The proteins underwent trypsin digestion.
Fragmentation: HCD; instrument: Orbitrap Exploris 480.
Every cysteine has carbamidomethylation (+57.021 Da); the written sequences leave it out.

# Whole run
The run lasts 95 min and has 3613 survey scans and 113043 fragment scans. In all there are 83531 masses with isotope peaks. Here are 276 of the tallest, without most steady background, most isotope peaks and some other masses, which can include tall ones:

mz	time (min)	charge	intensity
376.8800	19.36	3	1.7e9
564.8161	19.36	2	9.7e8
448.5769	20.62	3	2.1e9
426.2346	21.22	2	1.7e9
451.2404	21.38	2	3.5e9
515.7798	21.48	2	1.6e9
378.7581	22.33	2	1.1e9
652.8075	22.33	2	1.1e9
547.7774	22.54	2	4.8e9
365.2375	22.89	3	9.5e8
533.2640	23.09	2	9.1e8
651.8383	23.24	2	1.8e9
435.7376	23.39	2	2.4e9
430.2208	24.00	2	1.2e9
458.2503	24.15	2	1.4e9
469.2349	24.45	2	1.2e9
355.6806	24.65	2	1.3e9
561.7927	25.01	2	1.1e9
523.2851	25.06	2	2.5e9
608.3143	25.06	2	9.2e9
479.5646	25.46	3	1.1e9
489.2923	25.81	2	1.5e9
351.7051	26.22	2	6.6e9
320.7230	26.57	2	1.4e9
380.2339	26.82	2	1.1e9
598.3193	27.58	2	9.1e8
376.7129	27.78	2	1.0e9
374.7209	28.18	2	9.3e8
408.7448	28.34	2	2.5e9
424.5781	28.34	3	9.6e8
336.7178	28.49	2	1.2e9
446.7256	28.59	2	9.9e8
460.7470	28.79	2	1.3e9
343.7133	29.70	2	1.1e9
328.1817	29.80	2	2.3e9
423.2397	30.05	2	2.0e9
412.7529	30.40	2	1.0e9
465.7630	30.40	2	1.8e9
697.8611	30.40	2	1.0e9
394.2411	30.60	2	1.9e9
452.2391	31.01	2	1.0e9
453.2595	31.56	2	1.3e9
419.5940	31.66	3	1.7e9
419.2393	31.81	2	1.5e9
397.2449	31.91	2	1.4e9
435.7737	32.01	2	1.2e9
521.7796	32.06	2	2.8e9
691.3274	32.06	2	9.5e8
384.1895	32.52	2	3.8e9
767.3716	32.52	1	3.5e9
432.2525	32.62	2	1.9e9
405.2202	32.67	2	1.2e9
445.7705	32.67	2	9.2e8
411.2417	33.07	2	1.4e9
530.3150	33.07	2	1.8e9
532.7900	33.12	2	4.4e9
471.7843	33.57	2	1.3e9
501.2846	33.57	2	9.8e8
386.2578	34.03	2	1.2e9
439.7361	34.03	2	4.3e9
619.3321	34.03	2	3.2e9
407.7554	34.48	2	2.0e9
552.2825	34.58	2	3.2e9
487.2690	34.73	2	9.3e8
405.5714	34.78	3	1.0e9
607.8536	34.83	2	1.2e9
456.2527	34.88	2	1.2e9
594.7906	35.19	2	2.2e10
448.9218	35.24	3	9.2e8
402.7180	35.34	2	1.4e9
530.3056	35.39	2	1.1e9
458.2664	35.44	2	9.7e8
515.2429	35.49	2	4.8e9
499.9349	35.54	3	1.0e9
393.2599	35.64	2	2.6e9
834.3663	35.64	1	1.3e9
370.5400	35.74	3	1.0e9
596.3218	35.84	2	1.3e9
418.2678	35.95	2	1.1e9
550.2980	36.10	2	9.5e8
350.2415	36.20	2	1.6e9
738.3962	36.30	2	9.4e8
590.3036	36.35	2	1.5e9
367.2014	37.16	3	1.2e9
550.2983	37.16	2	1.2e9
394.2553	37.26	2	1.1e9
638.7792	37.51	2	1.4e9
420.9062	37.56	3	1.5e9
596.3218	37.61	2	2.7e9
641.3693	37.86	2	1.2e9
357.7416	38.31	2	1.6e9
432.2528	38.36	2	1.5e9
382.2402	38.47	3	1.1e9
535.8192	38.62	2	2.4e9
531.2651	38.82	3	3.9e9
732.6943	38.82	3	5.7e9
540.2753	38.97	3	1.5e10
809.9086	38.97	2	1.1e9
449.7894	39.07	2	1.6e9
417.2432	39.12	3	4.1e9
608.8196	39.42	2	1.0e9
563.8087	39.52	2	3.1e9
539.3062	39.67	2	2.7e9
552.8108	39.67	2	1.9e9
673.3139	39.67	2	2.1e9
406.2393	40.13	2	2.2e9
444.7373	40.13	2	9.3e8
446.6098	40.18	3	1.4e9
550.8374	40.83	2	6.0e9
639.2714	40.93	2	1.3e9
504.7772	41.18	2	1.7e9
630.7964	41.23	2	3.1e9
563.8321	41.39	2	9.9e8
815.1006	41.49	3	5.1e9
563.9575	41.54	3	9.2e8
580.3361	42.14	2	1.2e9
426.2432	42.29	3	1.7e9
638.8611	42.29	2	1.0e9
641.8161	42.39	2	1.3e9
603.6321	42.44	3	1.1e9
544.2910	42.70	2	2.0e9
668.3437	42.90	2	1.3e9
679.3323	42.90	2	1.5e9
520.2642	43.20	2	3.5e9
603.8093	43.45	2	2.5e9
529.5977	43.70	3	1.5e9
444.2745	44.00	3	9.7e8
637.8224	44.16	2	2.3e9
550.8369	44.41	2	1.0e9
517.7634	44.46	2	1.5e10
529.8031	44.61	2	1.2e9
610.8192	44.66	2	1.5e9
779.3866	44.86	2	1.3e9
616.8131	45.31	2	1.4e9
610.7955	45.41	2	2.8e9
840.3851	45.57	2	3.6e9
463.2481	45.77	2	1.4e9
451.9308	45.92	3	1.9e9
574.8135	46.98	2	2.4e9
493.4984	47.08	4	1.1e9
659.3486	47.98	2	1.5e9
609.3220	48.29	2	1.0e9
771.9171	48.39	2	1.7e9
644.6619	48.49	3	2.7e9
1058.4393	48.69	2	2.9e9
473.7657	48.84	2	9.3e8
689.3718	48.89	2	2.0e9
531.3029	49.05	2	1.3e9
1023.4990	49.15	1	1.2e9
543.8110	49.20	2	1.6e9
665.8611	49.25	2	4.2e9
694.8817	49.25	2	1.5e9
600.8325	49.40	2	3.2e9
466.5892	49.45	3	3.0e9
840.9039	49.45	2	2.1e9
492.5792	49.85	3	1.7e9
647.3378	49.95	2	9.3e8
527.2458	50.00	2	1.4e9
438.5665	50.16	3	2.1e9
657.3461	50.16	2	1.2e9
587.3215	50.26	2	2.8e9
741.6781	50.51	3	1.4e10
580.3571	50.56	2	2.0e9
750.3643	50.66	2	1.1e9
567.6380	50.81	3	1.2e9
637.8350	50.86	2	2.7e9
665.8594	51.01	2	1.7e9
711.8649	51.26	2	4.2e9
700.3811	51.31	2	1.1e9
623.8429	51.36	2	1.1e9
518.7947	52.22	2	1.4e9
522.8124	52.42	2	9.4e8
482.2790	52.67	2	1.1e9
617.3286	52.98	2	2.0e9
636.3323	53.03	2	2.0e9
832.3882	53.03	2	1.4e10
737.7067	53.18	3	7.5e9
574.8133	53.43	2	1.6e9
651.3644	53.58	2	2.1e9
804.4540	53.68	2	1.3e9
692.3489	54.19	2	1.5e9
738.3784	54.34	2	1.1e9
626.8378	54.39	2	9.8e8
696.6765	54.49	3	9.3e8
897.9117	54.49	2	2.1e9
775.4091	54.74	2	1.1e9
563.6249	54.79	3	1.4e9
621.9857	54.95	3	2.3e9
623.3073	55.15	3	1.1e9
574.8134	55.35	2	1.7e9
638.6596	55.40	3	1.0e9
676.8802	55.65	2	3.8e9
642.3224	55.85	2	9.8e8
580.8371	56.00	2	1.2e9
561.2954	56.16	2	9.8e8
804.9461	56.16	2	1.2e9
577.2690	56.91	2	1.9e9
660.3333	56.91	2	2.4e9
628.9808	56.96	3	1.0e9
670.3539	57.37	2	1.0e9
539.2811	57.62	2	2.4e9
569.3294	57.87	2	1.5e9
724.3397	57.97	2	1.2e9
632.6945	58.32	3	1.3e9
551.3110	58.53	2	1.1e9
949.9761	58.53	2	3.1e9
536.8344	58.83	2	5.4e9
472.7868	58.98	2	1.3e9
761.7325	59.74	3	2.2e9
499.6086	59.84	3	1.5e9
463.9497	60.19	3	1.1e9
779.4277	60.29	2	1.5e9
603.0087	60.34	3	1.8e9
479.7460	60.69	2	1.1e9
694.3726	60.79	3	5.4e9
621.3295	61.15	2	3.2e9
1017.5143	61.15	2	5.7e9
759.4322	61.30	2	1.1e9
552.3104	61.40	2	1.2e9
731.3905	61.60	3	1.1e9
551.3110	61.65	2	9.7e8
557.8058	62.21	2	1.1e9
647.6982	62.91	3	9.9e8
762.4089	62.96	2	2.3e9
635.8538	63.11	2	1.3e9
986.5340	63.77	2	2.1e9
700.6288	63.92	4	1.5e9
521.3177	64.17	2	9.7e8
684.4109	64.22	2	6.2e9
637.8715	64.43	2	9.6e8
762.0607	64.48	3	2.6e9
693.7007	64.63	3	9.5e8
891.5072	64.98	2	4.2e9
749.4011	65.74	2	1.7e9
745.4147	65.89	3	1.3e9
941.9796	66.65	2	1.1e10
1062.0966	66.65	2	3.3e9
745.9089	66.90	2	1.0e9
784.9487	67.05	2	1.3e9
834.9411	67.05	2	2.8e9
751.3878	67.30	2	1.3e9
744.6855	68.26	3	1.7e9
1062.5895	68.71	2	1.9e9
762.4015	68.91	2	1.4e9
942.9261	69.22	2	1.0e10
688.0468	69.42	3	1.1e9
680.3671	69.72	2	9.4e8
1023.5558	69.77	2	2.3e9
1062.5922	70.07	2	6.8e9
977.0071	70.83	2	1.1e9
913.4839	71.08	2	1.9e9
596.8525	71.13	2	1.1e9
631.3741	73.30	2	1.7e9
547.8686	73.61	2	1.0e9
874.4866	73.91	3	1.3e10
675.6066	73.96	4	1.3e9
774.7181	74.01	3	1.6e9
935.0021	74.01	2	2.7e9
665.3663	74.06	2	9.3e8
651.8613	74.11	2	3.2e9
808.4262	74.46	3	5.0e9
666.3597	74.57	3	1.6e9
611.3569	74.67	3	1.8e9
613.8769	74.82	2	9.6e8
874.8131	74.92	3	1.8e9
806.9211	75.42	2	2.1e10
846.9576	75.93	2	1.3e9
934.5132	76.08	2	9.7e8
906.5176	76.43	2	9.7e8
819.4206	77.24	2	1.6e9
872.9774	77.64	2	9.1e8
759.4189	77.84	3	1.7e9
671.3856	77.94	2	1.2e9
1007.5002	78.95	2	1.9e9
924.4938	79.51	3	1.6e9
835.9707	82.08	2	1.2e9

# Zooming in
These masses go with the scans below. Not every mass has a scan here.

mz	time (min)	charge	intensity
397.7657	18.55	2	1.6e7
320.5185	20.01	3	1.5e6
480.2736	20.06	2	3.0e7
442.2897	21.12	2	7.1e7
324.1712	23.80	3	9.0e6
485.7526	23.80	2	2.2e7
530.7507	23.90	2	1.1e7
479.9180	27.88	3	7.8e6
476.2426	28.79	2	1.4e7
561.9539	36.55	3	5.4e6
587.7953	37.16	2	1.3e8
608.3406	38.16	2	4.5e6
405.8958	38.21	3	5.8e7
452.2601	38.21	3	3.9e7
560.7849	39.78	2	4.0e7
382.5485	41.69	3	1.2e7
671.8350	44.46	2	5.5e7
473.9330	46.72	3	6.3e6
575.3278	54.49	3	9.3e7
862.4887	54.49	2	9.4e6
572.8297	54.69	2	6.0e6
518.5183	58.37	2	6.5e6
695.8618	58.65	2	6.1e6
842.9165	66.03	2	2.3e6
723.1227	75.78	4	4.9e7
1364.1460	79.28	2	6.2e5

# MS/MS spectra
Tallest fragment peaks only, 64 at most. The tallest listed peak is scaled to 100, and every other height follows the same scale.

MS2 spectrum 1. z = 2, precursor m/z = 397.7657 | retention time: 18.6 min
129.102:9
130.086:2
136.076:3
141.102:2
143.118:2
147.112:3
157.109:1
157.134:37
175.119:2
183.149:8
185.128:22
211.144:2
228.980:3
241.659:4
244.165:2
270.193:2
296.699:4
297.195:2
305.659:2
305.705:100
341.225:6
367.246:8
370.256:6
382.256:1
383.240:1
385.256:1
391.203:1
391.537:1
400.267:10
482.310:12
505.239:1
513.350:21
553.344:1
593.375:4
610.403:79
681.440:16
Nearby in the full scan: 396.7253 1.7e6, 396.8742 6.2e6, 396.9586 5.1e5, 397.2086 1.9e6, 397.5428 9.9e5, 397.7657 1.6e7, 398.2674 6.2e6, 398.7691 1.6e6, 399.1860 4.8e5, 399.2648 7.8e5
Likeliest peptide: IAPIRPK
Match confidence: 0.95
Assignments: 129.102: y1-H2O, 130.086: y1-NH3, 147.112: y1, 157.134: a2, 183.149: internal-PI-CO, 185.128: b2, 211.144: internal-PI, 244.165: y2, 270.193: internal-IR, 297.195: y5-NH3++, 305.705: y5++, 341.225: y6++, 367.246: internal-PIR, 382.256: y3-H2O, 383.240: y3-NH3, 400.267: y3, 513.350: y4, 593.375: y5-NH3, 610.403: y5, 681.440: y6

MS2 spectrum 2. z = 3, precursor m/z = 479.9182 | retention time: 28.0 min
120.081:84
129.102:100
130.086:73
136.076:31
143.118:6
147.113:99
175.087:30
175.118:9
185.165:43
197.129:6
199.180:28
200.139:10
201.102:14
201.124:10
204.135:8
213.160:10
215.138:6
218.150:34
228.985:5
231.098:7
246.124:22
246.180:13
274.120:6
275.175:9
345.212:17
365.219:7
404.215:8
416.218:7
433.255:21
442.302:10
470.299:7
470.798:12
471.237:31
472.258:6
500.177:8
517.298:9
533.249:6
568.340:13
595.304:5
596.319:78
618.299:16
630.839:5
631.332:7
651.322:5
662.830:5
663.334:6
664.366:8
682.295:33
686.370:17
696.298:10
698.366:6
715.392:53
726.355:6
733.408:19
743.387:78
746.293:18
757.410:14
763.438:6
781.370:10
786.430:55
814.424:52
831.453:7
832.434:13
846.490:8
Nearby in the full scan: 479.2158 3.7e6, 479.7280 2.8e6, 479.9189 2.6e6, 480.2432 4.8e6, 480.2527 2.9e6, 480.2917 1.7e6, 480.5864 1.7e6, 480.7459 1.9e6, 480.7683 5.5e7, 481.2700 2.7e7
Likeliest peptide: IGNDKM(ox)VFIEGAK
Match confidence: 0.99
Assignments: 120.081: imm F, 129.102: y1-H2O, 130.086: y1-NH3, 143.118: a2, 147.113: y1, 200.139: y2-H2O, 201.124: y2-NH3, 218.150: y2, 275.175: y3, 404.215: y4, 517.298: y5, 662.830: y12++, 663.334: y12++ 13C, 664.366: y6, 763.438: y7
Probably mixed in: RYLYFAK, charge 2, m/z 480.77; its peaks: 365.219: y3, 433.255: b3, 596.319: b4, 743.387: b5, 814.424: b6

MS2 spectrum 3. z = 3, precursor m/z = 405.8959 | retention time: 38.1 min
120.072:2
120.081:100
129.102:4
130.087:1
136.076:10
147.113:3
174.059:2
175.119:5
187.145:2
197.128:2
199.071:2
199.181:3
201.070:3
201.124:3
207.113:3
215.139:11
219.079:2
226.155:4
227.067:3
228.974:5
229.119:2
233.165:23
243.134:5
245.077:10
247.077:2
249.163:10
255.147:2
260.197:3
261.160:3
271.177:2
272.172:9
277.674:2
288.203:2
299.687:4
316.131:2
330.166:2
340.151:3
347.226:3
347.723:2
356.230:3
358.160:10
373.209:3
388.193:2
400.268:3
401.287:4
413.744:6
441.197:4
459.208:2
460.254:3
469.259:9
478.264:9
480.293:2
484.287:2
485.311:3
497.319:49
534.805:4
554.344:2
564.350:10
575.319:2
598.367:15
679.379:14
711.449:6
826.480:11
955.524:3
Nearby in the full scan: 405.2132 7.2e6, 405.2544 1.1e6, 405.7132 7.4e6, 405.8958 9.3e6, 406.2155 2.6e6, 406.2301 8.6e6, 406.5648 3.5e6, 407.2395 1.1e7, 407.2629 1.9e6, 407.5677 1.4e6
Likeliest peptide: FLEDLTPKPR
Match confidence: 0.99
Assignments: 120.081: imm F, 175.119: y1, 187.145: internal-LT-CO, 197.128: internal-LT-H2O, 201.124: internal-DL-CO, 215.139: internal-LT, 226.155: internal-PK, 227.067: internal-ED-H2O, 229.119: internal-DL, 233.165: a2, 243.134: internal-LE, 245.077: internal-ED, 249.163: y4++, 255.147: y2-NH3, 261.160: b2, 272.172: y2, 299.687: y5++, 330.166: internal-DLT, 340.151: internal-LED-H2O, 347.226: y6-H2O++, 356.230: y6++, 358.160: internal-LED, 400.268: y3, 413.744: y7++, 459.208: internal-EDLT, 469.259: y8-H2O++, 478.264: y8++, 480.293: y4-NH3, 497.319: y4, 534.805: y9++, 598.367: y5, 711.449: y6, 826.480: y7, 955.524: y8

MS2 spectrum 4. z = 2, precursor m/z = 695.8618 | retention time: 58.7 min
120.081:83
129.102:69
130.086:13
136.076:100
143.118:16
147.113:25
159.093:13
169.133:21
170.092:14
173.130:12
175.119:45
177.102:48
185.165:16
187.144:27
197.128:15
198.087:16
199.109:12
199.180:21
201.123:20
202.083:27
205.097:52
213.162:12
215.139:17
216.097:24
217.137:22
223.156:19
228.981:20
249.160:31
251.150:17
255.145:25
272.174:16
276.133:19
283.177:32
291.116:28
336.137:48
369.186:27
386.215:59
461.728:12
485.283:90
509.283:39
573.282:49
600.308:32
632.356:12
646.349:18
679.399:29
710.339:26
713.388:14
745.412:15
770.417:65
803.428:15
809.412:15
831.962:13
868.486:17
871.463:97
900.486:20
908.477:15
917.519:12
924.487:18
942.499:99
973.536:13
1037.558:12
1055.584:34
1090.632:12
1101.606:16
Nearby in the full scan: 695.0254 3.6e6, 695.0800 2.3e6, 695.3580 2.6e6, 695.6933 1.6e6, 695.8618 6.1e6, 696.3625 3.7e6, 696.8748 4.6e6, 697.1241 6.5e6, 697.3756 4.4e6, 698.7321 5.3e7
Likeliest peptide: GFMLATGIDVPNR
Match confidence: 0.99
Assignments: 120.081: imm F, 169.133: internal-VP-CO, 175.119: y1, 177.102: a2, 197.128: internal-VP, 205.097: b2, 336.137: b3, 369.186: y3-NH3, 386.215: y3, 485.283: y4, 600.308: y5, 713.388: y6, 770.417: y7, 871.463: y8, 924.487: y9-H2O, 942.499: y9, 1055.584: y10

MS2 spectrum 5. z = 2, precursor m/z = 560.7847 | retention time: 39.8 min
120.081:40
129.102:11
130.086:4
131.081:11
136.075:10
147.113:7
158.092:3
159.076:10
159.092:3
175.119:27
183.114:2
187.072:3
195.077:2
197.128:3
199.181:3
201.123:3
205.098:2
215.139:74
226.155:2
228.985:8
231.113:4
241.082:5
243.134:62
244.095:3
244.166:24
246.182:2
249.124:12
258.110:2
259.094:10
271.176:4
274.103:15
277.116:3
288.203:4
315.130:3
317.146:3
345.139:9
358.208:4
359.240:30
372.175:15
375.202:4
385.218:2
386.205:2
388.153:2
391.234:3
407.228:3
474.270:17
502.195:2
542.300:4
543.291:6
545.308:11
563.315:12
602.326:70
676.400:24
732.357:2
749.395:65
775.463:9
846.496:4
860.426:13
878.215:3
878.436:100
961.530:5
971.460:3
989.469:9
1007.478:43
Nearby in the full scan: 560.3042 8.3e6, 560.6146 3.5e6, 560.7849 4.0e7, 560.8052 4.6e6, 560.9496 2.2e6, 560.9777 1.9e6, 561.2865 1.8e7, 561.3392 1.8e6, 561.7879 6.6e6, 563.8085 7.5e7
Likeliest peptide: no confident match

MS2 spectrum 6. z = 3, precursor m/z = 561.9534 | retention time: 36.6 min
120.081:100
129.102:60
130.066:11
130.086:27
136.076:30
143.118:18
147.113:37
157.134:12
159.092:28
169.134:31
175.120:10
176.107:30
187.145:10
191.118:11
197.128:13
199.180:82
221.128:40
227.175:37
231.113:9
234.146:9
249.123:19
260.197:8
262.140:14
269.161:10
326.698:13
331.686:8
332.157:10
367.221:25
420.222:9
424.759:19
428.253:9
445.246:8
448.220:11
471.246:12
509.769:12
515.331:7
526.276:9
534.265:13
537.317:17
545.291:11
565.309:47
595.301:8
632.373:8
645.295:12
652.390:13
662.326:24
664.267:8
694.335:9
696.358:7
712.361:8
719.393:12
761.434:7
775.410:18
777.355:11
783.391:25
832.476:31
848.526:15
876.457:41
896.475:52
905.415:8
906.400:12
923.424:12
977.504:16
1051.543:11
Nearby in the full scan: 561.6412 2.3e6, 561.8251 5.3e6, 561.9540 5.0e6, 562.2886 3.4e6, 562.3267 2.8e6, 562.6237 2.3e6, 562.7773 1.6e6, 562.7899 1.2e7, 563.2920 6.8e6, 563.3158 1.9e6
Likeliest peptide: no reliable match

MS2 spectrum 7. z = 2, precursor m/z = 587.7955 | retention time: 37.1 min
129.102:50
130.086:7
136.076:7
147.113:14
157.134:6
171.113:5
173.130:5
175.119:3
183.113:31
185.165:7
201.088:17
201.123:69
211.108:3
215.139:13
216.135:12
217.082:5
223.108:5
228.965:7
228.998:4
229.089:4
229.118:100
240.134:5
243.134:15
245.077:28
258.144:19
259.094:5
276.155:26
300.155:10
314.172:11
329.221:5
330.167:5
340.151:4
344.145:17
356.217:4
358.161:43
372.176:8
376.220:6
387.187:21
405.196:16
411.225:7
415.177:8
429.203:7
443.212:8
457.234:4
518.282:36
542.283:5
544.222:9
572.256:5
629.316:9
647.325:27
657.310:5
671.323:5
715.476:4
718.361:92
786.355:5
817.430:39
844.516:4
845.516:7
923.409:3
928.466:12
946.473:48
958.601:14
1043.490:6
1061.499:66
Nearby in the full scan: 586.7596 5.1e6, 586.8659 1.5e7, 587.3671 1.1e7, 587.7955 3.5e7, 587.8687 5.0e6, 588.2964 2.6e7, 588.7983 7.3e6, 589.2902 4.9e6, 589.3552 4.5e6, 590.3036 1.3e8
Likeliest peptide: IDEVAELEEK
Match confidence: 0.99
Assignments: 129.102: y1-H2O, 130.086: y1-NH3, 147.113: y1, 171.113: internal-VA, 201.088: internal-AE, 201.123: a2, 211.108: b2-H2O, 215.139: internal-EL-CO, 217.082: internal-DE-CO, 229.118: b2, 243.134: internal-EL, 245.077: internal-DE, 258.144: y2-H2O, 259.094: internal-EE, 276.155: y2, 300.155: internal-EVA, 314.172: internal-AEL, 330.167: a3, 340.151: b3-H2O, 344.145: internal-DEV, 358.161: b3, 372.176: internal-ELE, 387.187: y3-H2O, 405.196: y3, 443.212: internal-AELE, 518.282: y4, 629.316: y5-H2O, 647.325: y5, 657.310: b6, 718.361: y6, 817.430: y7, 928.466: y8-H2O, 946.473: y8, 1043.490: y9-H2O, 1061.499: y9

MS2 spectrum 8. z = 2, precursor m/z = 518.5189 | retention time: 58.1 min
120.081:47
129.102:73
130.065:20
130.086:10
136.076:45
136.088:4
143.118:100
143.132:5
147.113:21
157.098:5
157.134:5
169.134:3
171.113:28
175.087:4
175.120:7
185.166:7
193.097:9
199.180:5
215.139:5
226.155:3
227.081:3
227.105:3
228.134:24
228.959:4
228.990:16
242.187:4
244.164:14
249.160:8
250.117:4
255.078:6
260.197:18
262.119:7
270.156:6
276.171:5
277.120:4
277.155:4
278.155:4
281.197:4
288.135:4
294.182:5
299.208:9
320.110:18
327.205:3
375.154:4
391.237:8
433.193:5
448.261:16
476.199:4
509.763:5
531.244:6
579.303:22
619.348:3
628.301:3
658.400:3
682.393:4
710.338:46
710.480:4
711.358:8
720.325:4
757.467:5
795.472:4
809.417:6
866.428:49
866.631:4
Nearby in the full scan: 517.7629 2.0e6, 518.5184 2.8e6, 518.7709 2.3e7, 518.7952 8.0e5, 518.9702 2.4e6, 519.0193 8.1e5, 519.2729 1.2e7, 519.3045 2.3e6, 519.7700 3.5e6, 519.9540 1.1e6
Likeliest peptide: unknown
Part of the spectrum fits: GLGVMMGMLK, charge 2, m/z 518.77; its peaks: 147.113: y1, 171.113: b2, 228.134: b3, 260.197: y2, 327.205: b4, 391.237: y3, 448.261: y4, 579.303: y5, 710.338: y6, 866.428: y8

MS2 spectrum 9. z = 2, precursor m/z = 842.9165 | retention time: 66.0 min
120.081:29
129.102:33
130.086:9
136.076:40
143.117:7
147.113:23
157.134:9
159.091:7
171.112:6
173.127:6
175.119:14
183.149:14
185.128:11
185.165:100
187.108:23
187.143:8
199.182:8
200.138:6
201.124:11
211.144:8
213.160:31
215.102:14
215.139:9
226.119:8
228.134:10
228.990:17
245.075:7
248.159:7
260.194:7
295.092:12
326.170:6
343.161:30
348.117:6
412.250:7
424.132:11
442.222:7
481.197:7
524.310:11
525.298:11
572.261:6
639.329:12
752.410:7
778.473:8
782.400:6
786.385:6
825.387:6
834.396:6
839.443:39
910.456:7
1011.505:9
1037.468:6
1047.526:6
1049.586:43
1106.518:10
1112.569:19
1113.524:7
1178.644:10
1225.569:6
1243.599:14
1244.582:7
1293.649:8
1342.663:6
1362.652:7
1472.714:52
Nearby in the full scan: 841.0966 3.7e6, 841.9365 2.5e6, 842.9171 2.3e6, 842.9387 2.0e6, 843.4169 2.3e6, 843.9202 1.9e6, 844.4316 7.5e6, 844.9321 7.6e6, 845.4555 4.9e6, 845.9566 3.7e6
Likeliest peptide: DVQVMTTAGPIDFYK
Match confidence: 0.99
Assignments: 120.081: imm F, 129.102: y1-H2O, 130.086: y1-NH3, 136.076: imm Y, 147.113: y1, 187.108: a2, 215.102: b2, 226.119: internal-AGP, 326.170: internal-PID, 343.161: b3, 442.222: b4, 572.261: y4, 782.400: y6, 834.396: precursor-NH3++, 839.443: y7, 910.456: y8, 1011.505: y9, 1112.569: y10, 1225.569: y11-H2O, 1243.599: y11, 1342.663: y12

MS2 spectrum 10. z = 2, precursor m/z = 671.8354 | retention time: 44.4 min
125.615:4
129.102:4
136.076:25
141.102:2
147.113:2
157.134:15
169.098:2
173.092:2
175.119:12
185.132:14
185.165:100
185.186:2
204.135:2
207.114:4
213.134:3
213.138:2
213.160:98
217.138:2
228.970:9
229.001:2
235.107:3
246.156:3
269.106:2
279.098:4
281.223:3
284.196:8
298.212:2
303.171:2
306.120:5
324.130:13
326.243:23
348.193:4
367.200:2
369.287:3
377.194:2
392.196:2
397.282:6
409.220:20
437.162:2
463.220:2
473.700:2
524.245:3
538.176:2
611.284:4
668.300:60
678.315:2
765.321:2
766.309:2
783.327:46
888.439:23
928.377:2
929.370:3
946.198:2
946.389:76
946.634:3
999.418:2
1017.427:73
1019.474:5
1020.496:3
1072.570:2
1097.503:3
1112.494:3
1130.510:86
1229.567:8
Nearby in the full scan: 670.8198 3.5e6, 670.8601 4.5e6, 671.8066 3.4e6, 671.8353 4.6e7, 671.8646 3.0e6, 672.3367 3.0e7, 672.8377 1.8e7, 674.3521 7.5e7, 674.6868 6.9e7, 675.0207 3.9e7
Likeliest peptide: IVLAYDGSDYAR
Match confidence: 0.99
Assignments: 136.076: imm Y, 175.119: y1, 185.165: a2, 207.114: internal-AY-CO, 213.160: b2, 235.107: internal-AY, 246.156: y2, 279.098: internal-YD, 284.196: internal-VLA, 326.243: b3, 348.193: internal-LAY, 369.287: a4, 392.196: y3-NH3, 397.282: b4, 409.220: y3, 463.220: internal-LAYD, 473.700: y8++, 524.245: y4, 611.284: y5, 668.300: y6, 765.321: y7-H2O, 783.327: y7, 928.377: y8-H2O, 929.370: y8-NH3, 946.389: y8, 999.418: y9-H2O, 1017.427: y9, 1112.494: y10-H2O, 1130.510: y10

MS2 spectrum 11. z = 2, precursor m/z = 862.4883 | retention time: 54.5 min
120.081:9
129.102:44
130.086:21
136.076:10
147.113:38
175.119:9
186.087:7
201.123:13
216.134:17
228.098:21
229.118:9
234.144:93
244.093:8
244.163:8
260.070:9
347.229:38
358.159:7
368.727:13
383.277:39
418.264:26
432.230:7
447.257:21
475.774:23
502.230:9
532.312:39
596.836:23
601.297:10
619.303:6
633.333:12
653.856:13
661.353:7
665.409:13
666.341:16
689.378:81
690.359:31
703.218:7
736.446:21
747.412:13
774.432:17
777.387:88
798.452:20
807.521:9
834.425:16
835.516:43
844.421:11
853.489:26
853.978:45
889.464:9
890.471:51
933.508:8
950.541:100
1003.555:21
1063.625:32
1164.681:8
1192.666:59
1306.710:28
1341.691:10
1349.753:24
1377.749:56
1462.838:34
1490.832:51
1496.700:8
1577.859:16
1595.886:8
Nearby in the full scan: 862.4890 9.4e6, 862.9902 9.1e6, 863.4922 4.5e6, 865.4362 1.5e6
Likeliest peptide: RLLPANAVDLENALSK
Match confidence: 0.99
Assignments: 129.102: y1-H2O, 130.086: y1-NH3, 147.113: y1, 186.087: internal-AN, 201.123: internal-LS, 216.134: y2-H2O, 229.118: internal-DL, 234.144: y2, 244.093: internal-EN, 347.229: y3, 358.159: internal-DLE, 383.277: b3, 418.264: y4, 475.774: b9++, 532.312: y5, 596.836: b11++, 653.856: b12++, 661.353: y6, 665.409: b6, 689.378: b13++, 736.446: b7, 774.432: y7, 807.521: a8, 835.516: b8, 853.489: precursor-H2O++, 853.978: precursor-NH3++, 889.464: y8, 933.508: b9-NH3, 950.541: b9, 1063.625: b10, 1192.666: b11, 1306.710: b12, 1341.691: y13, 1349.753: a13, 1377.749: b13, 1462.838: a14, 1490.832: b14, 1577.859: b15

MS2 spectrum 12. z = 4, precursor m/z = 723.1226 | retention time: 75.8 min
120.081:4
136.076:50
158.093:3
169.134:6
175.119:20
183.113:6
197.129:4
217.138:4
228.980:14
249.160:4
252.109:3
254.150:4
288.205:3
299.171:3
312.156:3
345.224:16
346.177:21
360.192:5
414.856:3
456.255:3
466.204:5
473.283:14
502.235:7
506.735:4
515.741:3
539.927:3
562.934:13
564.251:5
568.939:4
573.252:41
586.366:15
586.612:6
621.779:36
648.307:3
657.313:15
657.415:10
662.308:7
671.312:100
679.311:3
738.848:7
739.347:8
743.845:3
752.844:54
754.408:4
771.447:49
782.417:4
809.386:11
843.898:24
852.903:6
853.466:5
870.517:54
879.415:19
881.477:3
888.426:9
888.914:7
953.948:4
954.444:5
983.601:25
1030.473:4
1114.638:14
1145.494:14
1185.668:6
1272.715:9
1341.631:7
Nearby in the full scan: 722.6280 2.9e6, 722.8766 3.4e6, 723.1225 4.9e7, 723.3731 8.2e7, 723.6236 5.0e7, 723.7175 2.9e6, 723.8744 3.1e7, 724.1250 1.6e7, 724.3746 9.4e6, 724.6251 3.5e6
Likeliest peptide: GGHGSAPHETIDPVFISAMIVNALQGIR isolated at M+2
Match confidence: 0.90
Assignments: 120.081: imm F, 158.093: y1-NH3, 175.119: y1, 252.109: b3, 288.205: y2, 299.171: internal-NAL, 312.156: internal-DPV, 345.224: y3, 456.255: y4-NH3, 466.204: b10++, 473.283: y4, 564.251: b7, 586.366: y5, 771.447: y7, 870.517: y8, 983.601: y9, 1114.638: y10, 1185.668: y11, 1272.715: y12

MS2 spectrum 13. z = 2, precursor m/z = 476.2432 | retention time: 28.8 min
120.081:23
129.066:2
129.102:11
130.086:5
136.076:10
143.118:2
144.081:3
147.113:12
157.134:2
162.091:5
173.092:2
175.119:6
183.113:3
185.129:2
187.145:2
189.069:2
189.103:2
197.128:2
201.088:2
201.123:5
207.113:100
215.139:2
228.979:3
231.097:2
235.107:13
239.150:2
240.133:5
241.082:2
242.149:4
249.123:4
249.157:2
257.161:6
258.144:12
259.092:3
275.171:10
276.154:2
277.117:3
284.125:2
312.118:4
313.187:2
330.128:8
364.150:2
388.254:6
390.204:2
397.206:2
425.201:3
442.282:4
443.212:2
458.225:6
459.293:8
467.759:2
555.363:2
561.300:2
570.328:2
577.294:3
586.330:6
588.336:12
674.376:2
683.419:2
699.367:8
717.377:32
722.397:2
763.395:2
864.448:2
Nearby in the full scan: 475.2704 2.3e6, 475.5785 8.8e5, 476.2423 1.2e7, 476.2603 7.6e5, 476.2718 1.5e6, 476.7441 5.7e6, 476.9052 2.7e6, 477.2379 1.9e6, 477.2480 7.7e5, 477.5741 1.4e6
Likeliest peptide: SFEEALQK
Match confidence: 0.99
Assignments: 120.081: imm F, 129.102: y1-H2O, 130.086: y1-NH3, 147.113: y1, 157.134: internal-AL-CO, 173.092: internal-EA-CO, 185.129: internal-AL, 201.088: internal-EA, 207.113: a2, 231.097: internal-EE-CO, 235.107: b2, 241.082: internal-EE-H2O, 242.149: internal-LQ, 249.123: internal-FE-CO, 257.161: y2-H2O, 258.144: y2-NH3, 259.092: internal-EE, 275.171: y2, 277.117: internal-FE, 312.118: internal-EEA-H2O, 313.187: internal-ALQ, 330.128: internal-EEA, 364.150: b3, 388.254: y3, 443.212: internal-EEAL, 459.293: y4, 570.328: y5-H2O, 588.336: y5, 699.367: y6-H2O, 717.377: y6, 864.448: y7

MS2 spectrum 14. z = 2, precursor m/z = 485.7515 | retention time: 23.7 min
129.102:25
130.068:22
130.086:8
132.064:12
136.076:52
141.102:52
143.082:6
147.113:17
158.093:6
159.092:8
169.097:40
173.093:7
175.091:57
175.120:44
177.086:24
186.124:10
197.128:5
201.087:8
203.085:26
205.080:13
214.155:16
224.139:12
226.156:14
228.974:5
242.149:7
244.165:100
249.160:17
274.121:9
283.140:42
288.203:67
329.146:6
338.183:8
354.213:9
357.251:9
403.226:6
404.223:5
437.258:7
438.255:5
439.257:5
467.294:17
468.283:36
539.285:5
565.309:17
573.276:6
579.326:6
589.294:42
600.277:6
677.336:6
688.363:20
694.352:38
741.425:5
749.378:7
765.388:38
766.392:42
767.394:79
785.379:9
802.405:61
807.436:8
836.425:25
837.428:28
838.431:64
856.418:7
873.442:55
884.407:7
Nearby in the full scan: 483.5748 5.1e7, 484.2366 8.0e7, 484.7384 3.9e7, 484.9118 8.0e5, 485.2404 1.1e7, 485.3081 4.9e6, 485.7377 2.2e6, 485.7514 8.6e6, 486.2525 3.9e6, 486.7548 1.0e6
Likeliest peptide: PANVGEDLR
Match confidence: 0.99
Assignments: 141.102: a2, 158.093: y1-NH3, 169.097: b2, 175.120: y1, 283.140: b3, 288.203: y2, 403.226: y3, 589.294: y5, 688.363: y6, 785.379: y7-NH3, 802.405: y7, 856.418: y8-NH3, 873.442: y8

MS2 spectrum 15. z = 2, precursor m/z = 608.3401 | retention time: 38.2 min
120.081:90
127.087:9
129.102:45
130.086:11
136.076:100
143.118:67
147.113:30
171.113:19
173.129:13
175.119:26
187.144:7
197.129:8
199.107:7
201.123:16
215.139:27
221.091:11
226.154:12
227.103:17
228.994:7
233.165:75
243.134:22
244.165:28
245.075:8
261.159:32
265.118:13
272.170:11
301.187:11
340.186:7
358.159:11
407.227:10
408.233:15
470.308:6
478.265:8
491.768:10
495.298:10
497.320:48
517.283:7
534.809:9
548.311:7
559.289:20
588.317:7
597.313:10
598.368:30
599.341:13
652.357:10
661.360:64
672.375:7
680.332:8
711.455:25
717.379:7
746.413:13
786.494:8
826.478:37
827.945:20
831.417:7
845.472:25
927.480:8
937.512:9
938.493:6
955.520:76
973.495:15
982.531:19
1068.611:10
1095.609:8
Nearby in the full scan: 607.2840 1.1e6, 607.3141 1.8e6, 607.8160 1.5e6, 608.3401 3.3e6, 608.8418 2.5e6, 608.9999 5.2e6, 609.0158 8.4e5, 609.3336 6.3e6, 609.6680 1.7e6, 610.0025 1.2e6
Same neutral mass as scan 3, at another charge and at about the same time. The peaks in common include that scan's y2, y4, y5, y6, y7, y8, y8++ and y9++.
Likeliest peptide: FLEDLTPKPR
Match confidence: 0.99
Assignments: 120.081: imm F, 175.119: y1, 233.165: a2, 261.159: b2, 272.170: y2, 358.159: internal-LED, 478.265: y8++, 497.320: y4, 534.809: y9++, 598.368: y5, 599.341: precursor-H2O++, 711.455: y6, 826.478: y7, 927.480: b8-NH3, 937.512: y8-H2O, 938.493: y8-NH3, 955.520: y8, 1068.611: y9

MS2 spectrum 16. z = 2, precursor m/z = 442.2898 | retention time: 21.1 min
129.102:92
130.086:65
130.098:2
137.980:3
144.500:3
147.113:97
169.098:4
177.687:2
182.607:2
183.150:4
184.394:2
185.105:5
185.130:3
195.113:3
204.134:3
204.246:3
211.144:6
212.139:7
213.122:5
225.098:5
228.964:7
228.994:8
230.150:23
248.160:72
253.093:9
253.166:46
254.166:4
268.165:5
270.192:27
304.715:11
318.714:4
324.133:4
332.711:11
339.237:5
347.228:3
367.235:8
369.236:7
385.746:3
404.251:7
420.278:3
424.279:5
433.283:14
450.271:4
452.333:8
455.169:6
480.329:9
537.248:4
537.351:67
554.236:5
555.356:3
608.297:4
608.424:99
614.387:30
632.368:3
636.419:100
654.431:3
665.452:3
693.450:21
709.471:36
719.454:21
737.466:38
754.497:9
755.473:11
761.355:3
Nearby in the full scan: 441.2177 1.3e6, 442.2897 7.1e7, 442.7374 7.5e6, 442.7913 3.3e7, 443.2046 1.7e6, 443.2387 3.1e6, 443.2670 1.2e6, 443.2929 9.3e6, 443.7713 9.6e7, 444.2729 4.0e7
Likeliest peptide: LRPIGVTK
Match confidence: 0.99
Assignments: 129.102: y1-H2O, 130.086: y1-NH3, 147.113: y1, 183.150: internal-PI-CO, 211.144: internal-PI, 230.150: y2-H2O, 248.160: y2, 253.166: b2-NH3, 268.165: internal-PIG, 270.192: b2, 318.714: b6++, 347.228: y3, 367.235: internal-PIGV, 369.236: b7++, 385.746: y7++, 404.251: y4, 433.283: precursor-H2O++, 452.333: a4, 480.329: b4, 537.351: b5, 608.424: a6, 614.387: y6, 636.419: b6, 709.471: a7, 719.454: b7-H2O, 737.466: b7

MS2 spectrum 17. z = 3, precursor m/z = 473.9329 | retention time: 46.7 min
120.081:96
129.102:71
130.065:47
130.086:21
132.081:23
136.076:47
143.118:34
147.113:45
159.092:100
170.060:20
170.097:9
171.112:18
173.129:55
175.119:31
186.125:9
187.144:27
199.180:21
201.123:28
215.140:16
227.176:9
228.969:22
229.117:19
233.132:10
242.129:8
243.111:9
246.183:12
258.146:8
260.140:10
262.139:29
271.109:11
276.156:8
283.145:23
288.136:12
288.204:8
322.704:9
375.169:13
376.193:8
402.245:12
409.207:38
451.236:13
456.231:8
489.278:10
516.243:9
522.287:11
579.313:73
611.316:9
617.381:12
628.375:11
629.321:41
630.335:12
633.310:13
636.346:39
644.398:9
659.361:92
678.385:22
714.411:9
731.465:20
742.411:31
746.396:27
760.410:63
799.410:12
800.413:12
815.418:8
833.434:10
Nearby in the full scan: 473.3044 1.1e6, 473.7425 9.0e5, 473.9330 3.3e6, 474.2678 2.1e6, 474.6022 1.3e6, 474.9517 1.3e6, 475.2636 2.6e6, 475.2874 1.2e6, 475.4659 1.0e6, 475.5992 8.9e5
Likeliest peptide: IGKGSADLVGIFDK
Match confidence: 0.99
Assignments: 120.081: imm F, 129.102: y1-H2O, 130.086: y1-NH3, 143.118: a2, 147.113: y1, 171.112: b2, 262.139: y2, 409.207: y3, 489.278: y9++, 522.287: y4, 579.313: y5, 611.316: b7-H2O, 629.321: b7, 678.385: y6, 714.411: a8, 742.411: b8

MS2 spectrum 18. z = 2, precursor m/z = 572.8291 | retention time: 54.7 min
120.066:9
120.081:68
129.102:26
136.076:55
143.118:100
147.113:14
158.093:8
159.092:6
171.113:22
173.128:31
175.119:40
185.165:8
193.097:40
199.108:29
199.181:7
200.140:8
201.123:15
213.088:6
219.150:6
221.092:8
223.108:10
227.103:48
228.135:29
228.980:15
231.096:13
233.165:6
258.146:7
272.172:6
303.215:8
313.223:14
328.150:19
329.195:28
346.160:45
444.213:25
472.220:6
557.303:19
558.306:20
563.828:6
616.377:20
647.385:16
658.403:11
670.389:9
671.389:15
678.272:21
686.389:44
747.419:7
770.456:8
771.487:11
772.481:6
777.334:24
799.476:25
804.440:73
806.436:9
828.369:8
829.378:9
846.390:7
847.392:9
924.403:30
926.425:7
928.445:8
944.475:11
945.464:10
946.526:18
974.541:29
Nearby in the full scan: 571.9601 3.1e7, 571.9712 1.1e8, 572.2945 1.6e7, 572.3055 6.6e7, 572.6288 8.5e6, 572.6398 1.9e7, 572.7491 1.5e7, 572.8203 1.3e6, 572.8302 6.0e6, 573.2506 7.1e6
Likeliest peptide: GIGIGMNTLIR
Match confidence: 0.99
Assignments: 143.118: a2, 158.093: y1-NH3, 171.113: b2, 175.119: y1, 200.140: a3, 228.135: b3, 563.828: precursor-H2O++, 616.377: y5, 747.419: y6, 804.440: y7, 974.541: y9

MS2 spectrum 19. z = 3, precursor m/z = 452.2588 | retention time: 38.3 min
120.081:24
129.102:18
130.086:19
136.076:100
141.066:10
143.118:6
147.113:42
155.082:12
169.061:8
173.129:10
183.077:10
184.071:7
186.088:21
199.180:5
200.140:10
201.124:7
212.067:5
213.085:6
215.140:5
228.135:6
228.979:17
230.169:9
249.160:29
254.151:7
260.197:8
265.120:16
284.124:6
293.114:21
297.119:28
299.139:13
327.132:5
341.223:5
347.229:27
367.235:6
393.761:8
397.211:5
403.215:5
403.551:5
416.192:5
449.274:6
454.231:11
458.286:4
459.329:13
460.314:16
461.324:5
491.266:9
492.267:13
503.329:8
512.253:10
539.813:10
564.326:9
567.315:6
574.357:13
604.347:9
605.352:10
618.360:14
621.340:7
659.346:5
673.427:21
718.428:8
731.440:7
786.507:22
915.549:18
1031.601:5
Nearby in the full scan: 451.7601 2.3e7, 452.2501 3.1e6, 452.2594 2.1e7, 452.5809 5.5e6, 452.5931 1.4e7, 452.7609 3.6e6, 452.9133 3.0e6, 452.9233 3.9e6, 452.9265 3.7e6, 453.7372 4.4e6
Likeliest peptide: LYYEIVDGK(me)IK
Match confidence: 0.90
Assignments: 129.102: y1-H2O, 130.086: y1-NH3, 136.076: imm Y, 147.113: y1, 200.140: internal-GK(me), 230.169: y4++, 249.160: a2, 260.197: y2, 265.120: internal-YE-CO, 293.114: internal-YE, 299.139: internal-YY-CO, 327.132: internal-YY, 393.761: y7++, 449.274: y8-H2O++, 458.286: y8++, 459.329: y4, 539.813: y9++, 574.357: y5, 621.340: y10++, 673.427: y6, 786.507: y7, 915.549: y8

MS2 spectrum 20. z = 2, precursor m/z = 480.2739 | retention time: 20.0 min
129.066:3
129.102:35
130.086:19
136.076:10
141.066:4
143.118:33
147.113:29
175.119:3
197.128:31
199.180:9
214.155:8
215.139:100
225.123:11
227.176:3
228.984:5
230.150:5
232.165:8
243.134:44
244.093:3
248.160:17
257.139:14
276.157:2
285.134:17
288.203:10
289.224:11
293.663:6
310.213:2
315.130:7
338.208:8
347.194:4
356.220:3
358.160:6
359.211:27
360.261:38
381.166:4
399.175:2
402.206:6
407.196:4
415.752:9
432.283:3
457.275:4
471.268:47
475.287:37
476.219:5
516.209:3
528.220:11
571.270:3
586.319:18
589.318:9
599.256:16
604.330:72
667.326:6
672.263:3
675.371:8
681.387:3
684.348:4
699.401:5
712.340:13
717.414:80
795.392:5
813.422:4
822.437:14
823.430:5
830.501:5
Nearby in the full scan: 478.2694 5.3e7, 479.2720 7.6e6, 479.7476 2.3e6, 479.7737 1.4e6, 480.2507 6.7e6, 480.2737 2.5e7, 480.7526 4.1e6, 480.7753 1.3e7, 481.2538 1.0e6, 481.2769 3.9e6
Likeliest peptide: ELLEDAK(me)K
Match confidence: 0.90
Assignments: 129.102: y1-H2O, 130.086: y1-NH3, 147.113: y1, 199.180: internal-LL-CO, 214.155: internal-AK(me), 215.139: a2, 225.123: b2-H2O, 227.176: internal-LL, 243.134: b2, 289.224: y2, 293.663: y5-H2O++, 338.208: b3-H2O, 356.220: b3, 358.160: internal-LED, 359.211: y6++, 360.261: y3, 415.752: y7++, 457.275: y4-H2O, 471.268: precursor-H2O++, 475.287: y4, 586.319: y5-H2O, 604.330: y5, 699.401: y6-H2O, 717.414: y6, 830.501: y7

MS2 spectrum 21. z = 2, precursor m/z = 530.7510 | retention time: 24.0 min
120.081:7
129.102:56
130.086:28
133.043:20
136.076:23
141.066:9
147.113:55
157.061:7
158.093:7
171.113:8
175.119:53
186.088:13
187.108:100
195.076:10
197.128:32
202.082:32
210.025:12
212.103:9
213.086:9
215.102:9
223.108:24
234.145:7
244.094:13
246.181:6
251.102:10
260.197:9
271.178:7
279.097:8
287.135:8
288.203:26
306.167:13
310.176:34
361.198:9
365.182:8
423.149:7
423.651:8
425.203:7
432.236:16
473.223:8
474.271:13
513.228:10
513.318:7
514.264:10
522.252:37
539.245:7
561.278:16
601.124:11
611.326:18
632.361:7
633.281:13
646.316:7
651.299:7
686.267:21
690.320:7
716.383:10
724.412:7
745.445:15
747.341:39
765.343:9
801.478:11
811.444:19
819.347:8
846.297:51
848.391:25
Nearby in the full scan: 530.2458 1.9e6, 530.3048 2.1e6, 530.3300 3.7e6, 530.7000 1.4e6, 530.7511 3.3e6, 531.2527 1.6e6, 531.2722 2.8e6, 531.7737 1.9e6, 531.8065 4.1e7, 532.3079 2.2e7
Likeliest peptide: NPTGEEAWR isolated at M+1
Match confidence: 0.90
Assignments: 158.093: y1-NH3, 175.119: y1, 195.076: b2-NH3, 212.103: b2, 361.198: y2, 432.236: y3, 473.223: y8++, 561.278: y4, 690.320: y5, 747.341: y6, 848.391: y7

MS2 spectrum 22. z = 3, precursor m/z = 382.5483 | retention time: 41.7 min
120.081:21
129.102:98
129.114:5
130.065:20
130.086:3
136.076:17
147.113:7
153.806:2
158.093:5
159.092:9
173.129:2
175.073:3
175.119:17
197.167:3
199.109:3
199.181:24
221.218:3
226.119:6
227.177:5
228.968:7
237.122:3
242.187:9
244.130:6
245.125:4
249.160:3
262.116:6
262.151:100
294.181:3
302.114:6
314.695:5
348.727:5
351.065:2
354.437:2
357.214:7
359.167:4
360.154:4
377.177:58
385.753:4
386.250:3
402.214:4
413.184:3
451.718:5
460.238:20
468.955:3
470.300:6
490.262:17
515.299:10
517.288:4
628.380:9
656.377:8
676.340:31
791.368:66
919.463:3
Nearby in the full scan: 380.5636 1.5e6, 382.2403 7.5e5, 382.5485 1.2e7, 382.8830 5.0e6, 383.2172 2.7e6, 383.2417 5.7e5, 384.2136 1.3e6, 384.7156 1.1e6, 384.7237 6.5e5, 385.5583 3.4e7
Likeliest peptide: LLKDWLDSR
Match confidence: 0.99
Assignments: 129.114: imm R, 158.093: y1-NH3, 159.092: imm W, 175.119: y1, 199.181: a2, 227.177: b2, 237.122: y4-NH3++, 242.187: internal-LK, 244.130: internal-KD, 245.125: y2-NH3, 262.151: y2, 302.114: internal-DW, 357.214: internal-LKD, 359.167: y3-H2O, 360.154: y3-NH3, 377.177: y3, 451.718: y7-NH3++, 460.238: y7++, 470.300: b4, 490.262: y4, 628.380: a5, 656.377: b5, 676.340: y5, 791.368: y6, 919.463: y7

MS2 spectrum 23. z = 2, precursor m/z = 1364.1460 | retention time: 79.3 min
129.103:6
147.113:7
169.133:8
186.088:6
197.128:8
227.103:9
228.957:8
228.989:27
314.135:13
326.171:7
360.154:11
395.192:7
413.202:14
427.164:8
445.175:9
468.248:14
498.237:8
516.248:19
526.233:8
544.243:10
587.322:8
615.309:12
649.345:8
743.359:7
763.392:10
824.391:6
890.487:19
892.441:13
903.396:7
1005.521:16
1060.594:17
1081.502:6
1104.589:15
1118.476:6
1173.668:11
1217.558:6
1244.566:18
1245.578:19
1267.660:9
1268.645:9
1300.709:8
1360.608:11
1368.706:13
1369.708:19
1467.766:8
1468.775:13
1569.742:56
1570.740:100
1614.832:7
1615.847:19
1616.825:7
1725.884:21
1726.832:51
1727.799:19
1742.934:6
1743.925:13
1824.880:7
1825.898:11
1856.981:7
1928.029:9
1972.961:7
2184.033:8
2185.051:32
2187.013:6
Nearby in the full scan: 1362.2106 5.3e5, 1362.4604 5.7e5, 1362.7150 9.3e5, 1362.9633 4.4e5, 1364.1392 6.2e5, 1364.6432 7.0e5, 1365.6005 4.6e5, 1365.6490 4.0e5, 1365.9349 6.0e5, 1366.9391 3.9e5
Likeliest peptide: unassigned

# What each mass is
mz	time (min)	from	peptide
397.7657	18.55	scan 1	IAPIRPK
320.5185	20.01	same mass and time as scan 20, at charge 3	ELLEDAK(me)K
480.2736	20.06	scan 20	ELLEDAK(me)K
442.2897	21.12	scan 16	LRPIGVTK
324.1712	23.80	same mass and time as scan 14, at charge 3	PANVGEDLR
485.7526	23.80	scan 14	PANVGEDLR
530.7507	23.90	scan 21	NPTGEEAWR isolated at M+1
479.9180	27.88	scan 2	IGNDKM(ox)VFIEGAK
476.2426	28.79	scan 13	SFEEALQK
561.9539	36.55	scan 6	unknown
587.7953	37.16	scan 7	IDEVAELEEK
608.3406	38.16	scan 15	FLEDLTPKPR
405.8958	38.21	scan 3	FLEDLTPKPR
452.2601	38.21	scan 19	LYYEIVDGK(me)IK
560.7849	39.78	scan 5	unknown
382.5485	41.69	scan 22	LLKDWLDSR
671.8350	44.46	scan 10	IVLAYDGSDYAR
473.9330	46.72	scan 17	IGKGSADLVGIFDK
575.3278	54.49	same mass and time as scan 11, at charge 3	RLLPANAVDLENALSK
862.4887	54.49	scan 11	RLLPANAVDLENALSK
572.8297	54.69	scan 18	GIGIGMNTLIR
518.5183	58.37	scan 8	unknown
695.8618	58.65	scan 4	GFMLATGIDVPNR
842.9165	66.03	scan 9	DVQVMTTAGPIDFYK
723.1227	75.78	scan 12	GGHGSAPHETIDPVFISAMIVNALQGIR isolated at M+2
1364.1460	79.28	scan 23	unknown